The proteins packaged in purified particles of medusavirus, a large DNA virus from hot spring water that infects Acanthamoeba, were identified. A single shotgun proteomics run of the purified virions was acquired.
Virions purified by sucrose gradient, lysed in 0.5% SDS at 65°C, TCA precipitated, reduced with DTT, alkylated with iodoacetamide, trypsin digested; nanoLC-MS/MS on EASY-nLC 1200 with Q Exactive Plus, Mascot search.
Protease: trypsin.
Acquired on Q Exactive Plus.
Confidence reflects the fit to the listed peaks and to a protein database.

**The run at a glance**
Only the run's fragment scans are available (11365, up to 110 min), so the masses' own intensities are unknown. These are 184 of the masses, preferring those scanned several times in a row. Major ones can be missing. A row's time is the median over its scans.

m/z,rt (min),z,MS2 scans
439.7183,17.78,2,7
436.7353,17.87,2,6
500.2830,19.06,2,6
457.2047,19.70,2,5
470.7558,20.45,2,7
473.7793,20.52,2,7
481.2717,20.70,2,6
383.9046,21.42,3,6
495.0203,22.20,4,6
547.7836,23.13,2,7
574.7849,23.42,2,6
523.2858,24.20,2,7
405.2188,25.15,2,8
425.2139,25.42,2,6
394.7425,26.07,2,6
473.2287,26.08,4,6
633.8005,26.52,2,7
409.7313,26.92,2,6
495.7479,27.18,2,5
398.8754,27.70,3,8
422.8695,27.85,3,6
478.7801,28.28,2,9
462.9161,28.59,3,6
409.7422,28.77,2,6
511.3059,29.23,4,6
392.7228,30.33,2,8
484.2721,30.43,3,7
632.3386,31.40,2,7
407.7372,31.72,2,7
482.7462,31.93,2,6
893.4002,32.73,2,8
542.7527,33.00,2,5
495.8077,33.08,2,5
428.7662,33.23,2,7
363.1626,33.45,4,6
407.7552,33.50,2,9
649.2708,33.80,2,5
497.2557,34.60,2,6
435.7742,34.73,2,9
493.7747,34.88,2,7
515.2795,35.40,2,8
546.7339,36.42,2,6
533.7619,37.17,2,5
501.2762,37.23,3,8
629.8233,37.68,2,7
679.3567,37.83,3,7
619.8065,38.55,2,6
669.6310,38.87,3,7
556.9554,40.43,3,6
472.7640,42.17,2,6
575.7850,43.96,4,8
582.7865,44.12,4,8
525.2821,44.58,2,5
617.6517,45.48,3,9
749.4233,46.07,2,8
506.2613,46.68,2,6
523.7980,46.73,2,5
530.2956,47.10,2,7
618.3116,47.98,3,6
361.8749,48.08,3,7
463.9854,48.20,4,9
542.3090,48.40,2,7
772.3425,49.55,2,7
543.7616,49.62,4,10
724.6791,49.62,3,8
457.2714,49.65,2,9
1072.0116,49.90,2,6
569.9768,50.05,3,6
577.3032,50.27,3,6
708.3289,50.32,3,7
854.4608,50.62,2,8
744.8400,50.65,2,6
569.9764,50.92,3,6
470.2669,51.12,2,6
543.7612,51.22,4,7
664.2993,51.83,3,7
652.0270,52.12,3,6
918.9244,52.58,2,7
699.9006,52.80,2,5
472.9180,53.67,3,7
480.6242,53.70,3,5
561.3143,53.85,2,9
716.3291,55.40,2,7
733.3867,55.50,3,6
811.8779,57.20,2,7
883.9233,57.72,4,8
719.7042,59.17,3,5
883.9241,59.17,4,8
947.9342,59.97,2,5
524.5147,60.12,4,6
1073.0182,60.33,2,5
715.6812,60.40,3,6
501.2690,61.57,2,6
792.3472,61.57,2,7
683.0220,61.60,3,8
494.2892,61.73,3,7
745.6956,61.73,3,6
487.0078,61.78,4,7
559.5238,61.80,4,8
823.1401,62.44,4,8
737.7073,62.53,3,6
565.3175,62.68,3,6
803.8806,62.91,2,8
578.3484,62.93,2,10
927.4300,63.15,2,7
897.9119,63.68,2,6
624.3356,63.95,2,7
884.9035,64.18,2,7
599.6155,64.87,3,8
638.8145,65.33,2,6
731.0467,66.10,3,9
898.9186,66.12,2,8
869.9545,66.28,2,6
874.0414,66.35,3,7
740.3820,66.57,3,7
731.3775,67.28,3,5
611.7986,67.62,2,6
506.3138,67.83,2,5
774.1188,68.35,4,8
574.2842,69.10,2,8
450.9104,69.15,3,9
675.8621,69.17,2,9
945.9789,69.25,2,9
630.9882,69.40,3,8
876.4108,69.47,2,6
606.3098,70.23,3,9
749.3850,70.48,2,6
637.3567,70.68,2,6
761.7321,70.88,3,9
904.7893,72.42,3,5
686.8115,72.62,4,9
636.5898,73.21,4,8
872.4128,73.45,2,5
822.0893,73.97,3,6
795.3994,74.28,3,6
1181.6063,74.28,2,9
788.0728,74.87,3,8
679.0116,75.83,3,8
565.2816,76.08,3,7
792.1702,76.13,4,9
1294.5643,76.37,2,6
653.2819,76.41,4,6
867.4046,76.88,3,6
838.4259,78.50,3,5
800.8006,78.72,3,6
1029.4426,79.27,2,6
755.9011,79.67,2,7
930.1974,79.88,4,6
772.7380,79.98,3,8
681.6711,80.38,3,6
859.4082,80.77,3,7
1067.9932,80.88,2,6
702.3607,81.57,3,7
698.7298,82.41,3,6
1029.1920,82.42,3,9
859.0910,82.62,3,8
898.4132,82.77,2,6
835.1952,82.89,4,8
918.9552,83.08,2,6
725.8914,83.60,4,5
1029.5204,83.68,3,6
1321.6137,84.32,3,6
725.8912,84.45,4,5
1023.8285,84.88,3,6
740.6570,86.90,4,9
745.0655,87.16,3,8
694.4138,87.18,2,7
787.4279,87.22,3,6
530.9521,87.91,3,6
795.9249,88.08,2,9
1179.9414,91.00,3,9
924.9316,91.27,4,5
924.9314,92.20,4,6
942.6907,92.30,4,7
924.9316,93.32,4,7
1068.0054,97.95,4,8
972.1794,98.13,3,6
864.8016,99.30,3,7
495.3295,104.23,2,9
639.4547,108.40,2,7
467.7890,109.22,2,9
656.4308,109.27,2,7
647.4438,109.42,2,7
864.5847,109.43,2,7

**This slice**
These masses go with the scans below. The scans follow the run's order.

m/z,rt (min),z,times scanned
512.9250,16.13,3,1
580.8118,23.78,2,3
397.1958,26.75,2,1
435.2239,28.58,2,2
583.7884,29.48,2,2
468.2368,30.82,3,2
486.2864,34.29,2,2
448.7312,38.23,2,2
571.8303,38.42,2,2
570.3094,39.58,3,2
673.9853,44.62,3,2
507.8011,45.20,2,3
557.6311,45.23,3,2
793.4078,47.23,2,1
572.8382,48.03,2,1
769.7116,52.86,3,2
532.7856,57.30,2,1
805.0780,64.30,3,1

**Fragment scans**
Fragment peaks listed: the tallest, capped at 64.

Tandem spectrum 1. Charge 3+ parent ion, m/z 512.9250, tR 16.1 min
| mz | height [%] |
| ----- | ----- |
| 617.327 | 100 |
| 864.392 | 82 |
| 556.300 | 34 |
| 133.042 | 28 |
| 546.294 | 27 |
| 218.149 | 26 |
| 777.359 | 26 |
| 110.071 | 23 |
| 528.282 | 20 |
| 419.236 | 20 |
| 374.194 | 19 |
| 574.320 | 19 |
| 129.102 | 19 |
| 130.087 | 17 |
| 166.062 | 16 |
Peak annotations: [(218.149, "y2 +AK"), (546.294, "y5 +QEA"), (617.327, "y6 +A"), (777.359, "y7 +C(cam)"), (864.392, "y8 +S"), (374.194, "b3 +VHH"), (574.320, "b5 +LS"), (129.102, "y1-H2O"), (130.087, "y1-NH3"), (528.282, "y5-H2O"), (556.300, "b5-H2O"), (110.071, "immonium H"), (133.042, "immonium C(cam)")]
Best match: VHHLSVSC(cam)AQEAAK
Probability correct: 99%

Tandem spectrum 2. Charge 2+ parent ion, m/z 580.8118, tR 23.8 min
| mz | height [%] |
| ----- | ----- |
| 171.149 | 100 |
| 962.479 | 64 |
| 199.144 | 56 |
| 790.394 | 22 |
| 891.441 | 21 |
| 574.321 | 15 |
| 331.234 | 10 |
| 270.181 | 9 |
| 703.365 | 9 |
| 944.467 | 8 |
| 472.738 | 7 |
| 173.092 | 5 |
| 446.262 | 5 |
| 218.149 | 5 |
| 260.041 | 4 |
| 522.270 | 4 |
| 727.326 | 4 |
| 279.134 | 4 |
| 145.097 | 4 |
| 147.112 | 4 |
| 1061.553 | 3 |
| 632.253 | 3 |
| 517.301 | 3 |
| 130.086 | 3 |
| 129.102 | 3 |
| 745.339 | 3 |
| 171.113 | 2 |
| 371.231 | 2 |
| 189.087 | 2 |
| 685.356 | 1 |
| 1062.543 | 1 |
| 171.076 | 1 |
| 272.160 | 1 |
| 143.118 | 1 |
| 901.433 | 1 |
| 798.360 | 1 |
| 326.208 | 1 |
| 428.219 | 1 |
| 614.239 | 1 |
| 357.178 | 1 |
Peak annotations: [(147.112, "y1 +K"), (218.149, "y2 +A"), (331.234, "y3 +L"), (446.262, "y4 +D"), (517.301, "y5 +A"), (574.321, "y6 +G"), (703.365, "y7 +E"), (790.394, "y8 +S"), (891.441, "y9 +T"), (962.479, "y10 +A"), (1061.553, "y11 +V"), (199.144, "b2 +VV"), (270.181, "b3 +A"), (371.231, "b4 +T"), (129.102, "y1-H2O"), (130.086, "y1-NH3"), (685.356, "y7-H2O"), (944.467, "y10-H2O"), (472.738, "y10-H2O++"), (522.270, "y11-H2O++"), (171.149, "a2"), (143.118, "int VA-CO"), (145.097, "int AT-CO"), (171.076, "int TS-H2O"), (171.113, "int VA"), (173.092, "int AT"), (189.087, "int TS"), (272.160, "int VAT"), (357.178, "int GADL")]
Best match: VVATSEGADLAK
Probability correct: 99%

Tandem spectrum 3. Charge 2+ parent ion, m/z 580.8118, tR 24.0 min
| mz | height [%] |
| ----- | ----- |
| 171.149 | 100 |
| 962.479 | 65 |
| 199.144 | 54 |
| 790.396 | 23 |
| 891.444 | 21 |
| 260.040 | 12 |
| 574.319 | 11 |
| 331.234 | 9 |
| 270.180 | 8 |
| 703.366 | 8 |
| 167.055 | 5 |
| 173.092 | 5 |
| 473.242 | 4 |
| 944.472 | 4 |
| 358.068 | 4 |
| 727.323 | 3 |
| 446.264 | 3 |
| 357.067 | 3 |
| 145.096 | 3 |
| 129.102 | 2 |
Same precursor as scan 2 and at about the same time. Shared peaks include that scan's b3, y3, y4, y6, y7, y8, y9 and y10.
Peak annotations: [(331.234, "y3 +LAK"), (446.264, "y4 +D"), (574.319, "y6 +GA"), (703.366, "y7 +E"), (790.396, "y8 +S"), (891.444, "y9 +T"), (962.479, "y10 +A"), (199.144, "b2 +VV"), (270.180, "b3 +A"), (129.102, "y1-H2O"), (944.472, "y10-H2O"), (171.149, "a2"), (145.096, "int AT-CO"), (173.092, "int AT")]
Best match: VVATSEGADLAK
Probability correct: 99%

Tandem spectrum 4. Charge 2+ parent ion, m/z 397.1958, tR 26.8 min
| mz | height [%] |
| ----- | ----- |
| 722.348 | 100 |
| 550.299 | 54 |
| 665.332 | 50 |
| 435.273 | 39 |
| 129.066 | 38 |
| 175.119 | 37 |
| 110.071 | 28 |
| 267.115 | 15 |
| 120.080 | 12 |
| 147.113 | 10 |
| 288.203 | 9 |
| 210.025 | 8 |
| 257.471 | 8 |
Peak annotations: [(175.119, "y1 +R"), (288.203, "y2 +I"), (435.273, "y3 +F"), (550.299, "y4 +D"), (665.332, "y5 +D"), (722.348, "y6 +G"), (129.066, "b2 +AG"), (120.080, "immonium F")]
Best match: AGDDFIR
Probability correct: 99%

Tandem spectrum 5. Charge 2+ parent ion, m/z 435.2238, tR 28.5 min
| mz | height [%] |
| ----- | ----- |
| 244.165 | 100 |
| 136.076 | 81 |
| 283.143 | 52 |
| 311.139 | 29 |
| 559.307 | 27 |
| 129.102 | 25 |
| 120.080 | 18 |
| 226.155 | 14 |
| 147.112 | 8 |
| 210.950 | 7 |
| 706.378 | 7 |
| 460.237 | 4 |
Peak annotations: [(147.112, "y1 +K"), (244.165, "y2 +P"), (460.237, "y4 +TD"), (559.307, "y5 +V"), (706.378, "y6 +F"), (311.139, "b2 +YF"), (129.102, "y1-H2O"), (226.155, "y2-H2O"), (283.143, "a2"), (120.080, "immonium F"), (136.076, "immonium Y")]
Best match: YFVTDPK
Probability correct: 99%

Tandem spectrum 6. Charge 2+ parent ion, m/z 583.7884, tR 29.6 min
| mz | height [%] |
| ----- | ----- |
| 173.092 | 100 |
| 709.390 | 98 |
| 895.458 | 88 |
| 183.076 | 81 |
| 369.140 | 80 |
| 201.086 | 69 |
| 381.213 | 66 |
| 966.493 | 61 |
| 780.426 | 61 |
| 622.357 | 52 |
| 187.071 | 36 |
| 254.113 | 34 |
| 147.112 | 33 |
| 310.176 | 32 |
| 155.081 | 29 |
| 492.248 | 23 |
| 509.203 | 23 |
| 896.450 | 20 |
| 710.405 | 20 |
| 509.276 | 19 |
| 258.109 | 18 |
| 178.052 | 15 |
Peak annotations: [(147.112, "y1 +K"), (310.176, "y2 +Y"), (381.213, "y3 +A"), (509.276, "y4 +Q"), (622.357, "y5 +L"), (709.390, "y6 +S"), (780.426, "y7 +A"), (895.458, "y8 +D"), (966.493, "y9 +A"), (201.086, "b2 +EA"), (492.248, "y4-NH3"), (183.076, "b2-H2O"), (254.113, "b3-H2O"), (369.140, "b4-H2O"), (173.092, "a2"), (187.071, "int AD"), (258.109, "int AAD")]
Best match: EAADASLQAYK
Probability correct: 99%

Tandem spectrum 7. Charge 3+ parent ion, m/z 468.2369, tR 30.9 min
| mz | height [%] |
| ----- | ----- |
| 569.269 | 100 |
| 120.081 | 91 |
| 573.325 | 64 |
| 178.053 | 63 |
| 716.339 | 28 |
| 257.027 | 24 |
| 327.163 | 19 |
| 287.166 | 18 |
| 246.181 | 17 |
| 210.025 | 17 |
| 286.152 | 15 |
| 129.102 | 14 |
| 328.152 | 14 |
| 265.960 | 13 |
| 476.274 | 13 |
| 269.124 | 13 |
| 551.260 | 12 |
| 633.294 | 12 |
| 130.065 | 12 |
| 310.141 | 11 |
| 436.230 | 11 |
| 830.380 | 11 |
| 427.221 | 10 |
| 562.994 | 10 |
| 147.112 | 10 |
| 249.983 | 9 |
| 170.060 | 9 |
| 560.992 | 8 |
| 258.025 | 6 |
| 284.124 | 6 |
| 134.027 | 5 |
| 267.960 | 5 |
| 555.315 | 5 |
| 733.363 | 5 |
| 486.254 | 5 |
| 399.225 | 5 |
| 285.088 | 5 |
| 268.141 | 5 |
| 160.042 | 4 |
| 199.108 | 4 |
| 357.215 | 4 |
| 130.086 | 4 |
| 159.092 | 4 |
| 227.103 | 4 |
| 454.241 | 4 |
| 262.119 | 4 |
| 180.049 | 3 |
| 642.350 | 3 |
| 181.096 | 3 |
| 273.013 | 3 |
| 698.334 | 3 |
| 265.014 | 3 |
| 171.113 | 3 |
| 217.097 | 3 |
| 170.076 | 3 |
Peak annotations: [(147.112, "y1 +K"), (246.181, "y2 +V"), (476.274, "y4 +TE"), (573.325, "y5 +P"), (287.166, "y5++"), (286.152, "b2 +ER"), (454.241, "b4 +PA"), (569.269, "b5 +D"), (716.339, "b6 +F"), (830.380, "b7 +N"), (129.102, "y1-H2O"), (130.086, "y1-NH3"), (357.215, "y3-H2O"), (555.315, "y5-H2O"), (268.141, "b2-H2O"), (269.124, "b2-NH3"), (436.230, "b4-H2O"), (551.260, "b5-H2O"), (171.113, "int PT-CO"), (181.096, "int PT-H2O"), (199.108, "int PT"), (262.119, "int FN"), (284.124, "int PAD"), (310.141, "int PTE-H2O"), (328.152, "int PTE"), (427.221, "int PTEV"), (120.081, "immonium F")]
Best match: ERPADFNPTEVK
Probability correct: 99%

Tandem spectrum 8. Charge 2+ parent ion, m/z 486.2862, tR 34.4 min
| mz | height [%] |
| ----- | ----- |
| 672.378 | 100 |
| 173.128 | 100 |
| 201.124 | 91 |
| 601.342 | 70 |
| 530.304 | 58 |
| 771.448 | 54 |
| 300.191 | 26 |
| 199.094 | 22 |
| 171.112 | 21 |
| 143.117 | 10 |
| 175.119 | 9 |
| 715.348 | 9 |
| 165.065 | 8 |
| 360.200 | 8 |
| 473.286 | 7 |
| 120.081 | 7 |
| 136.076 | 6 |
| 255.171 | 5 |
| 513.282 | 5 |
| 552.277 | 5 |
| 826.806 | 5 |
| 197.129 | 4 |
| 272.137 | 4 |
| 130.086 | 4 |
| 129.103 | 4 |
Peak annotations: [(175.119, "y1 +R"), (360.200, "y3 +AN"), (473.286, "y4 +L"), (530.304, "y5 +G"), (601.342, "y6 +A"), (672.378, "y7 +A"), (771.448, "y8 +V"), (201.124, "b2 +SL"), (300.191, "b3 +V"), (272.137, "y2-NH3"), (513.282, "y5-NH3"), (173.128, "a2"), (143.117, "int VA-CO"), (171.112, "int VA")]
Best match: SLVAAGLANR
Probability correct: 99%

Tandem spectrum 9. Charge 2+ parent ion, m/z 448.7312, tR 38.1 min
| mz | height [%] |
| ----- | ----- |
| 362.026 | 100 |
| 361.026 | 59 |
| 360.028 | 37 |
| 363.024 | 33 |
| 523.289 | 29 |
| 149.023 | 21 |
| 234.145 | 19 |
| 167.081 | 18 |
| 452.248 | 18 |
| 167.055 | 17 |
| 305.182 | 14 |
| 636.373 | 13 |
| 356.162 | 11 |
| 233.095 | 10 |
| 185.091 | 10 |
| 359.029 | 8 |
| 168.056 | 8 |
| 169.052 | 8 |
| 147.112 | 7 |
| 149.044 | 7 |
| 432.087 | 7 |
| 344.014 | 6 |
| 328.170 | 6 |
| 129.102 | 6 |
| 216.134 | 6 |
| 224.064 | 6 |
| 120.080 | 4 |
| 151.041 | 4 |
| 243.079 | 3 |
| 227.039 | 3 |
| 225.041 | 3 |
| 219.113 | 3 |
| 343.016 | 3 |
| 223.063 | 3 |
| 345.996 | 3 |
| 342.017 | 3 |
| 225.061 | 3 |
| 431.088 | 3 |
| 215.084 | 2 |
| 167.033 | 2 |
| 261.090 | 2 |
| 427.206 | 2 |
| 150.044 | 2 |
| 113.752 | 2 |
Peak annotations: [(147.112, "y1 +K"), (234.145, "y2 +S"), (305.182, "y3 +A"), (452.248, "y4 +F"), (523.289, "y5 +A"), (636.373, "y6 +I"), (261.090, "b2 +EM"), (129.102, "y1-H2O"), (216.134, "y2-H2O"), (243.079, "b2-H2O"), (356.162, "b3-H2O"), (427.206, "b4-H2O"), (233.095, "a2"), (120.080, "immonium F")]
Best match: EMIAFASK
Probability correct: 98%

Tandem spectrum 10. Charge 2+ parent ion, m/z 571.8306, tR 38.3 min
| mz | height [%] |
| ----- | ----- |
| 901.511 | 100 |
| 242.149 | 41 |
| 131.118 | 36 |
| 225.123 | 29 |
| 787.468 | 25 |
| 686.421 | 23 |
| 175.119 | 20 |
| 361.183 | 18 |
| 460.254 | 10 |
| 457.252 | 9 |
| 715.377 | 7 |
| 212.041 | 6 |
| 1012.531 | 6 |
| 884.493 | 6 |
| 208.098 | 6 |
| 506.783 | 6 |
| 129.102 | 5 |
Peak annotations: [(175.119, "y1 +R"), (361.183, "y3 +GE"), (460.254, "y4 +V"), (686.421, "y6 +IL"), (787.468, "y7 +T"), (901.511, "y8 +N"), (242.149, "b2 +LQ"), (884.493, "y8-NH3"), (1012.531, "y9-NH3"), (225.123, "b2-NH3")]
Best match: LQNTILVGER
Probability correct: 99%

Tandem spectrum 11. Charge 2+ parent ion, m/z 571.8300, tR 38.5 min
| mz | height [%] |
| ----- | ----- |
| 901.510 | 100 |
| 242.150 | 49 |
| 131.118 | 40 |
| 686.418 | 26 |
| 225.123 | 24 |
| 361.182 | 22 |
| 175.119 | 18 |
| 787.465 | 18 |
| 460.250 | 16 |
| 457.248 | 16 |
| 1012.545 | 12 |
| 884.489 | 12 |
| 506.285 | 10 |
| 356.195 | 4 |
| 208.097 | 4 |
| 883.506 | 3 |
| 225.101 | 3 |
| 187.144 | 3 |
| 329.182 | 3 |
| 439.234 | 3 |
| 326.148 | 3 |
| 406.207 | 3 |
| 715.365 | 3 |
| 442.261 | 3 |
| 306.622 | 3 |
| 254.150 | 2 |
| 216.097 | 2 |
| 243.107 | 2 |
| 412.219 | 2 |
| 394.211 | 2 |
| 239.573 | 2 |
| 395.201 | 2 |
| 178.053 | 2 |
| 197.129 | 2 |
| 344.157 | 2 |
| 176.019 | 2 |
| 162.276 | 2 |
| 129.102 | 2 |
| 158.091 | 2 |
The same precursor as scan 10 and at about the same time. The peaks in common include that scan's b2, y1, y3, y4, y6, y7 and y8.
Peak annotations: [(175.119, "y1 +R"), (361.182, "y3 +GE"), (460.250, "y4 +V"), (686.418, "y6 +IL"), (787.465, "y7 +T"), (901.510, "y8 +N"), (242.150, "b2 +LQ"), (356.195, "b3 +N"), (158.091, "y1-NH3"), (344.157, "y3-NH3"), (883.506, "y8-H2O"), (884.489, "y8-NH3"), (442.261, "y8-H2O++"), (1012.545, "y9-NH3"), (506.285, "y9-H2O++"), (225.123, "b2-NH3"), (439.234, "b4-H2O"), (216.097, "int NT"), (243.107, "int QN"), (329.182, "int NTI")]
Best match: LQNTILVGER
Probability correct: 99%

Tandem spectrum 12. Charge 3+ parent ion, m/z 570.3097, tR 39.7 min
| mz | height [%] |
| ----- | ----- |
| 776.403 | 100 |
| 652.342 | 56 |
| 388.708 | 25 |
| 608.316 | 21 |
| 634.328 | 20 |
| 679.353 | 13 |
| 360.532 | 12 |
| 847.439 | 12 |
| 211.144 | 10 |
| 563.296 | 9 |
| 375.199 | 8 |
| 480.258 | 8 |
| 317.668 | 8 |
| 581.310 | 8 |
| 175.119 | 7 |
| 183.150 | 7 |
Peak annotations: [(175.119, "y1 +R"), (608.316, "y5"), (679.353, "y6 +A"), (776.403, "y7 +P"), (388.708, "y7++"), (847.439, "y8 +A"), (480.258, "b5"), (581.310, "b6 +T"), (652.342, "b7 +A"), (375.199, "b8++ +P"), (563.296, "b6-H2O"), (634.328, "b7-H2O"), (317.668, "b7-H2O++"), (183.150, "int PL-CO"), (211.144, "int PL")]
Best match: HTLAGTAPLAPAQYAAR
Probability correct: 99%

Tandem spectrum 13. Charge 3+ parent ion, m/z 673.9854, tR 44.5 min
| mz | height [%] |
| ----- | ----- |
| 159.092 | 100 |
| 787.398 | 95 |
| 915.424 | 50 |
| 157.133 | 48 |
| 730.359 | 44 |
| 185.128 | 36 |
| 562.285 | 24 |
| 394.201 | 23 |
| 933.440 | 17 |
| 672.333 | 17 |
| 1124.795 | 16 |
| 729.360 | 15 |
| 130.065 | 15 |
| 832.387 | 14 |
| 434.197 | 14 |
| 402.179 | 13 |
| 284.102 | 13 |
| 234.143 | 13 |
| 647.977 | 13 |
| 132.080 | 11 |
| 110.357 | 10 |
Peak annotations: [(234.143, "y2 +SK"), (562.285, "y6"), (787.398, "y8 +PQ"), (394.201, "y8++"), (402.179, "b3 +TYH"), (832.387, "b7"), (933.440, "b8 +T"), (672.333, "y7-H2O"), (915.424, "b8-H2O"), (159.092, "immonium W")]
Best match: TYHTTDLTWNPQGGDVSK
Probability correct: 90%

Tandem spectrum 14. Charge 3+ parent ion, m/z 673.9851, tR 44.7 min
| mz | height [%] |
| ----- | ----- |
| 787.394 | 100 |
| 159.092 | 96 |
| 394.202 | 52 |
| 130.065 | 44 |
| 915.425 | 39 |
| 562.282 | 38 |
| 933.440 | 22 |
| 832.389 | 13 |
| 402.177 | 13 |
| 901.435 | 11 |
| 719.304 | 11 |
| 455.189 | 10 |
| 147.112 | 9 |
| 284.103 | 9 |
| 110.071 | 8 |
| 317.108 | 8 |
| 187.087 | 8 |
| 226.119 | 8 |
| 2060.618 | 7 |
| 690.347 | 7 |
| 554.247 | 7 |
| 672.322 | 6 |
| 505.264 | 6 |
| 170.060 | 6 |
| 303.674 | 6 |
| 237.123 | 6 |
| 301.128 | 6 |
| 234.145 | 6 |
Same precursor as scan 13 and at about the same time. Shared peaks include that scan's b3, b7, b8, y2, y6, y8 and y8++.
Peak annotations: [(147.112, "y1 +K"), (234.145, "y2 +S"), (505.264, "y5 +GDV"), (562.282, "y6 +G"), (690.347, "y7 +Q"), (787.394, "y8 +P"), (394.202, "y8++"), (901.435, "y9 +N"), (402.177, "b3 +TYH"), (719.304, "b6 +TTD"), (832.389, "b7 +L"), (933.440, "b8 +T"), (672.322, "y7-H2O"), (915.425, "b8-H2O"), (237.123, "a2"), (226.119, "int PQ"), (301.128, "int YH"), (455.189, "int HTTD"), (110.071, "immonium H"), (159.092, "immonium W")]
Best match: TYHTTDLTWNPQGGDVSK
Probability correct: 99%

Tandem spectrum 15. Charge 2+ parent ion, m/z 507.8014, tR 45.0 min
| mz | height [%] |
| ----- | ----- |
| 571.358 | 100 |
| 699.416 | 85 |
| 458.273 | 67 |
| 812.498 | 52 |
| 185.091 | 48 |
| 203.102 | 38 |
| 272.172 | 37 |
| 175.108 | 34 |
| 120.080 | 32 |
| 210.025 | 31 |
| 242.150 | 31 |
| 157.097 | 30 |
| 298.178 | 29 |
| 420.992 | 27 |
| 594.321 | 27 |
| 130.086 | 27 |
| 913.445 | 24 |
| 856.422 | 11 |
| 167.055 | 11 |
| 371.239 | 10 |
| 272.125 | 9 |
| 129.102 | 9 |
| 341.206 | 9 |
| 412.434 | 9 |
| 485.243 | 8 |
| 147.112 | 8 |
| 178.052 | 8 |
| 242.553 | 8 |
Peak annotations: [(272.172, "y2 +PR"), (371.239, "y3 +V"), (458.273, "y4 +S"), (571.358, "y5 +L"), (699.416, "y6 +Q"), (812.498, "y7 +L"), (203.102, "b2 +TT"), (341.206, "y6-H2O++"), (185.091, "b2-H2O"), (298.178, "b3-H2O"), (175.108, "a2"), (242.150, "int LQ")]
Best match: TTLQLSVPR
Probability correct: 99%
Probably co-isolated: VGDFGFATAK (2+), giving y1 147.112, b2 157.097, b3 272.125, y6 594.321, y8 856.422, y9 913.445

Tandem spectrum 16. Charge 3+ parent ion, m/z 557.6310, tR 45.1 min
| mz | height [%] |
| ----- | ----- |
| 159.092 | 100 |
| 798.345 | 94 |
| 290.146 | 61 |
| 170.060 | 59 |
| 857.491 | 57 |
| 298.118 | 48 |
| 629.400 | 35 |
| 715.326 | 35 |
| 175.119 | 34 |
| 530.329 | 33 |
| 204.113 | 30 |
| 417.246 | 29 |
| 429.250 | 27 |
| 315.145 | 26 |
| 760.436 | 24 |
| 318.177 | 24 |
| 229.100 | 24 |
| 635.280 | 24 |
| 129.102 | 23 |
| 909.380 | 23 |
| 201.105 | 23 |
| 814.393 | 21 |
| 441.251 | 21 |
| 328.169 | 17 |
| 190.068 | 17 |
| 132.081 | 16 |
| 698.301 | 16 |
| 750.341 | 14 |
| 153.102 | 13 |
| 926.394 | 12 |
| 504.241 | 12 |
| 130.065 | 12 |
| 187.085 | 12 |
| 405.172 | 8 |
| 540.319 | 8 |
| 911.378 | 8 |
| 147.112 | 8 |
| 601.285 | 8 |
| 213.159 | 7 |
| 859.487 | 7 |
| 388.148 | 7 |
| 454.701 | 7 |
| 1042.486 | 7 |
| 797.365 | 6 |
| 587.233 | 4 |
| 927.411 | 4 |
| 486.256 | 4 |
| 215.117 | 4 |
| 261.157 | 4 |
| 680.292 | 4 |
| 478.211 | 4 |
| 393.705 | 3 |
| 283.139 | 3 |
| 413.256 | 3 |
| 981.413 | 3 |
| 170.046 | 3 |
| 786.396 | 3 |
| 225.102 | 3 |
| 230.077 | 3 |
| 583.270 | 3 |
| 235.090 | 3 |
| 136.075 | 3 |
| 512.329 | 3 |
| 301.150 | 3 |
Peak annotations: [(147.112, "y1 +K"), (261.157, "y2 +N"), (318.177, "y3 +G"), (417.246, "y4 +V"), (530.329, "y5 +L"), (629.400, "y6 +V"), (760.436, "y7 +M"), (857.491, "y8 +P"), (429.250, "y8++"), (486.256, "b4"), (601.285, "b5 +D"), (715.326, "b6 +N"), (814.393, "b7 +V"), (1042.486, "b9 +PM"), (129.102, "y1-H2O"), (583.270, "b5-H2O"), (698.301, "b6-NH3"), (797.365, "b7-NH3"), (786.396, "a7"), (328.169, "int VPM"), (441.251, "int PMVL"), (540.319, "int PMVLV")]
Best match: VKEEDNVPMVLVGNK
Probability correct: 99%

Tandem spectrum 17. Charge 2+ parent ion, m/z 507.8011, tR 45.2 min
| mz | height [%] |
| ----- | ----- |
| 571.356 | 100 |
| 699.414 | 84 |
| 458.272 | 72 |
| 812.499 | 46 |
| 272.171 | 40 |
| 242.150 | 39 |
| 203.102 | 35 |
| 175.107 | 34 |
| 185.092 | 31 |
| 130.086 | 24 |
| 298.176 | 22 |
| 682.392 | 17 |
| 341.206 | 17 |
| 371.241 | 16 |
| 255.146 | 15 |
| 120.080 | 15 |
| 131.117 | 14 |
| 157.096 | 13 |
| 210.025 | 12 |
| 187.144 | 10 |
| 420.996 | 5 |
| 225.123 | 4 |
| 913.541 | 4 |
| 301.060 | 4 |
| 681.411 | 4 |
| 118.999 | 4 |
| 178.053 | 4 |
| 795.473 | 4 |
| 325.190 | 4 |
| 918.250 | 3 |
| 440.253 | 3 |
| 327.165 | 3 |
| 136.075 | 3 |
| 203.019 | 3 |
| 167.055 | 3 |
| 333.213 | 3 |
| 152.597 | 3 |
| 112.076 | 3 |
Same precursor as scan 15 and at about the same time. Recurring here: scan 15's b2, y2, y3, y4, y5, y6 and y7.
Peak annotations: [(272.171, "y2 +PR"), (371.241, "y3 +V"), (458.272, "y4 +S"), (571.356, "y5 +L"), (699.414, "y6 +Q"), (812.499, "y7 +L"), (913.541, "y8 +T"), (203.102, "b2 +TT"), (255.146, "y2-NH3"), (682.392, "y6-NH3"), (341.206, "y6-H2O++"), (795.473, "y7-NH3"), (185.092, "b2-H2O"), (298.176, "b3-H2O"), (175.107, "a2"), (242.150, "int LQ")]
Best match: TTLQLSVPR
Probability correct: 99%

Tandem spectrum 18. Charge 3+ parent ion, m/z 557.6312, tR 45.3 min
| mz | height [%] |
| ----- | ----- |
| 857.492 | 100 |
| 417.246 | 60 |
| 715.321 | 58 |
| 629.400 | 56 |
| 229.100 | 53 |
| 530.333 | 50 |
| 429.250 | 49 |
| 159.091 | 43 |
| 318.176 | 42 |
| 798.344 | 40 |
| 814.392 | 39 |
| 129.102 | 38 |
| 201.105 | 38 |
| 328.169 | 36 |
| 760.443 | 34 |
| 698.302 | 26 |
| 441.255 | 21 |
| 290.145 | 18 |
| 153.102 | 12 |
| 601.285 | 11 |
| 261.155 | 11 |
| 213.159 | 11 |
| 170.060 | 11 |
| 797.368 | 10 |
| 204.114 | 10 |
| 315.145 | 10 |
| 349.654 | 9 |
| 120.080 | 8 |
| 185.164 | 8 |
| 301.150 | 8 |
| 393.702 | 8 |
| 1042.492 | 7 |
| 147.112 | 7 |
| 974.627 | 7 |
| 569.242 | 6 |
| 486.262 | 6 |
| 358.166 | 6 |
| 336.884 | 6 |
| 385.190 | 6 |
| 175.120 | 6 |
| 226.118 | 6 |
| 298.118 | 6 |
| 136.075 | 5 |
Same precursor as scan 16 and at about the same time. Recurring here: scan 16's y2, y3, y4, y5, y6, y7, y8 and y8++.
Peak annotations: [(147.112, "y1 +K"), (261.155, "y2 +N"), (318.176, "y3 +G"), (417.246, "y4 +V"), (530.333, "y5 +L"), (629.400, "y6 +V"), (760.443, "y7 +M"), (857.492, "y8 +P"), (429.250, "y8++"), (486.262, "b4"), (601.285, "b5 +D"), (301.150, "b5++"), (715.321, "b6 +N"), (358.166, "b6++"), (814.392, "b7 +V"), (1042.492, "b9 +PM"), (129.102, "y1-H2O"), (698.302, "b6-NH3"), (349.654, "b6-NH3++"), (797.368, "b7-NH3"), (185.164, "int VL-CO"), (201.105, "int PM-CO"), (213.159, "int VL"), (229.100, "int PM"), (328.169, "int VPM"), (441.255, "int PMVL")]
Best match: VKEEDNVPMVLVGNK
Probability correct: 99%

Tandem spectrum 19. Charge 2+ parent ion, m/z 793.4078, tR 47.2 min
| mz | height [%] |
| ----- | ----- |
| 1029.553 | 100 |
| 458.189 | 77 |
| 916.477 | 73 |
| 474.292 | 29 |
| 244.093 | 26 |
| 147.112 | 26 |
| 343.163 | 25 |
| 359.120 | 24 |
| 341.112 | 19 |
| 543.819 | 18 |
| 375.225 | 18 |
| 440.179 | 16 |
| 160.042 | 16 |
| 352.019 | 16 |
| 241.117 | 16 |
Peak annotations: [(147.112, "y1 +K"), (375.225, "y3 +VE"), (474.292, "y4 +V"), (916.477, "y8"), (1029.553, "y9 +L"), (458.189, "b5"), (440.179, "b5-H2O"), (244.093, "int DGA"), (343.163, "int LND"), (359.120, "int DDGA")]
Best match: VDDGAVLNDNVVVEK
Probability correct: 90%

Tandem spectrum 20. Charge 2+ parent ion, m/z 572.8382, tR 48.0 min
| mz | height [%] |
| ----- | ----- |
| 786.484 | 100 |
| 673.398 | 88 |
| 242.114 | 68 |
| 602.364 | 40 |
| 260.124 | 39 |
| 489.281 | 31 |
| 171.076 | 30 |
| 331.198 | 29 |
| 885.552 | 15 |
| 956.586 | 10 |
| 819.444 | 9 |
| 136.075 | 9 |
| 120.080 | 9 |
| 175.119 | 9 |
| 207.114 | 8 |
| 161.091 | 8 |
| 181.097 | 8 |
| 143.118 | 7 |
Peak annotations: [(175.119, "y1 +R"), (489.281, "y4 +TNV"), (602.364, "y5 +I"), (673.398, "y6 +A"), (786.484, "y7 +L"), (885.552, "y8 +V"), (956.586, "y9 +A"), (260.124, "b3 +TSA"), (171.076, "b2-H2O"), (242.114, "b3-H2O"), (161.091, "a2")]
Best match: TSAVLAITNVR
Probability correct: 99%

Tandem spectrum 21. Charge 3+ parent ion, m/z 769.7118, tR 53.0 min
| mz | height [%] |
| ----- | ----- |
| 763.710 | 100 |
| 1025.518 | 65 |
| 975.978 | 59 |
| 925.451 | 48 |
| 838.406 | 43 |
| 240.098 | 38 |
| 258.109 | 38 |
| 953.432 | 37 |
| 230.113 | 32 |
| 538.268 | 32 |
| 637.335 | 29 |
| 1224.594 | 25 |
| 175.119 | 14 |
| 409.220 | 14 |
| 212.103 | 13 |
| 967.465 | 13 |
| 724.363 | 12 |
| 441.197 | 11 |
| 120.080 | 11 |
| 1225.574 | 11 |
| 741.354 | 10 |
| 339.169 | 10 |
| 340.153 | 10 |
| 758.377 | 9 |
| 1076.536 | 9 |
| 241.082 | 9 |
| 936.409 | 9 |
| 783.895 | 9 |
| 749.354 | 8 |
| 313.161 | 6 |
Peak annotations: [(175.119, "y1 +R"), (409.220, "y3 +SF"), (538.268, "y4 +E"), (637.335, "y5 +V"), (724.363, "y6 +S"), (838.406, "y7 +N"), (953.432, "y8 +D"), (925.451, "y17++"), (975.978, "y18++ +T"), (1025.518, "y19++ +V"), (258.109, "b2 +QE"), (758.377, "b7"), (936.409, "y8-NH3"), (967.465, "y18-NH3++"), (240.098, "b2-H2O"), (241.082, "b2-NH3"), (339.169, "b3-H2O"), (340.153, "b3-NH3"), (441.197, "b4-NH3"), (741.354, "b7-NH3"), (1224.594, "b12-NH3"), (230.113, "a2"), (763.710, "precursor-H2O+++"), (120.080, "immonium F")]
Best match: QEVTGSRPISGELDNSVESFR
Probability correct: 99%

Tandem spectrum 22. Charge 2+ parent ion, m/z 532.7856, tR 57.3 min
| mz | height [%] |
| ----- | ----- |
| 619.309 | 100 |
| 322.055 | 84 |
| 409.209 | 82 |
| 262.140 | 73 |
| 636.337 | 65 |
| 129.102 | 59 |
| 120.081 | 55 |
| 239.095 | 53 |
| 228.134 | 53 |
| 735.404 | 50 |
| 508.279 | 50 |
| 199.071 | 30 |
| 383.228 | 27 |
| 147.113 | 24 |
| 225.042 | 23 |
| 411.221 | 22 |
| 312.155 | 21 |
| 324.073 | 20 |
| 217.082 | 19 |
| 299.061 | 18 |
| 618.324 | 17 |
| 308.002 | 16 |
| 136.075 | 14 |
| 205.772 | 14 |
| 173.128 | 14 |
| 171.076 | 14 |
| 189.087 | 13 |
Peak annotations: [(147.113, "y1 +K"), (262.140, "y2 +D"), (409.209, "y3 +F"), (508.279, "y4 +V"), (636.337, "y5 +Q"), (735.404, "y6 +V"), (217.082, "b2 +ES"), (129.102, "y1-H2O"), (618.324, "y5-H2O"), (619.309, "y5-NH3"), (199.071, "b2-H2O"), (312.155, "b3-H2O"), (411.221, "b4-H2O"), (189.087, "a2"), (228.134, "int VQ"), (120.081, "immonium F")]
Best match: ESLVQVFDK
Probability correct: 99%

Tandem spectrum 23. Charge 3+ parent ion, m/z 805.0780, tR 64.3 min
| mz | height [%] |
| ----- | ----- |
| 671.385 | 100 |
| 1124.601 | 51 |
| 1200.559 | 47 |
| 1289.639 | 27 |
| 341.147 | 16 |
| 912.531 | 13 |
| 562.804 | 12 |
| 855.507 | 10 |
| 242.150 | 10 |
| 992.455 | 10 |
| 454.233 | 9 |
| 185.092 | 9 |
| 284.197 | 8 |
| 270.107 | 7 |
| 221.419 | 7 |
Peak annotations: [(671.385, "y6"), (855.507, "y8 +AL"), (912.531, "y9 +G"), (1124.601, "y11 +PD"), (562.804, "y11++"), (185.092, "b2 +SP"), (992.455, "b8"), (1289.639, "b11 +PSL"), (242.150, "int QL"), (270.107, "int PDG"), (341.147, "int PDGA"), (454.233, "int PDGAL")]
Best match: SPWTNKYDPSLPDGALPSAQLR
Probability correct: 90%

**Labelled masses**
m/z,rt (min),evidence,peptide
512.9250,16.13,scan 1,VHHLSVSC(cam)AQEAAK
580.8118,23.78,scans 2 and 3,VVATSEGADLAK
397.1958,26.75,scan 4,AGDDFIR
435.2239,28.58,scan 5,YFVTDPK
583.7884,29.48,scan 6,EAADASLQAYK
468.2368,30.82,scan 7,ERPADFNPTEVK
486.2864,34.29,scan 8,SLVAAGLANR
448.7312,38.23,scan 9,EMIAFASK
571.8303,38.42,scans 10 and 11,LQNTILVGER
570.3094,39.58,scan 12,HTLAGTAPLAPAQYAAR
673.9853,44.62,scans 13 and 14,TYHTTDLTWNPQGGDVSK
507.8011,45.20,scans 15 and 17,TTLQLSVPR
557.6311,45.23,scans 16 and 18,VKEEDNVPMVLVGNK
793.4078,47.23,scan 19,VDDGAVLNDNVVVEK
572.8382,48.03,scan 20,TSAVLAITNVR
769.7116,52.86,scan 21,QEVTGSRPISGELDNSVESFR
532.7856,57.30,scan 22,ESLVQVFDK
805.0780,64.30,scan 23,SPWTNKYDPSLPDGALPSAQLR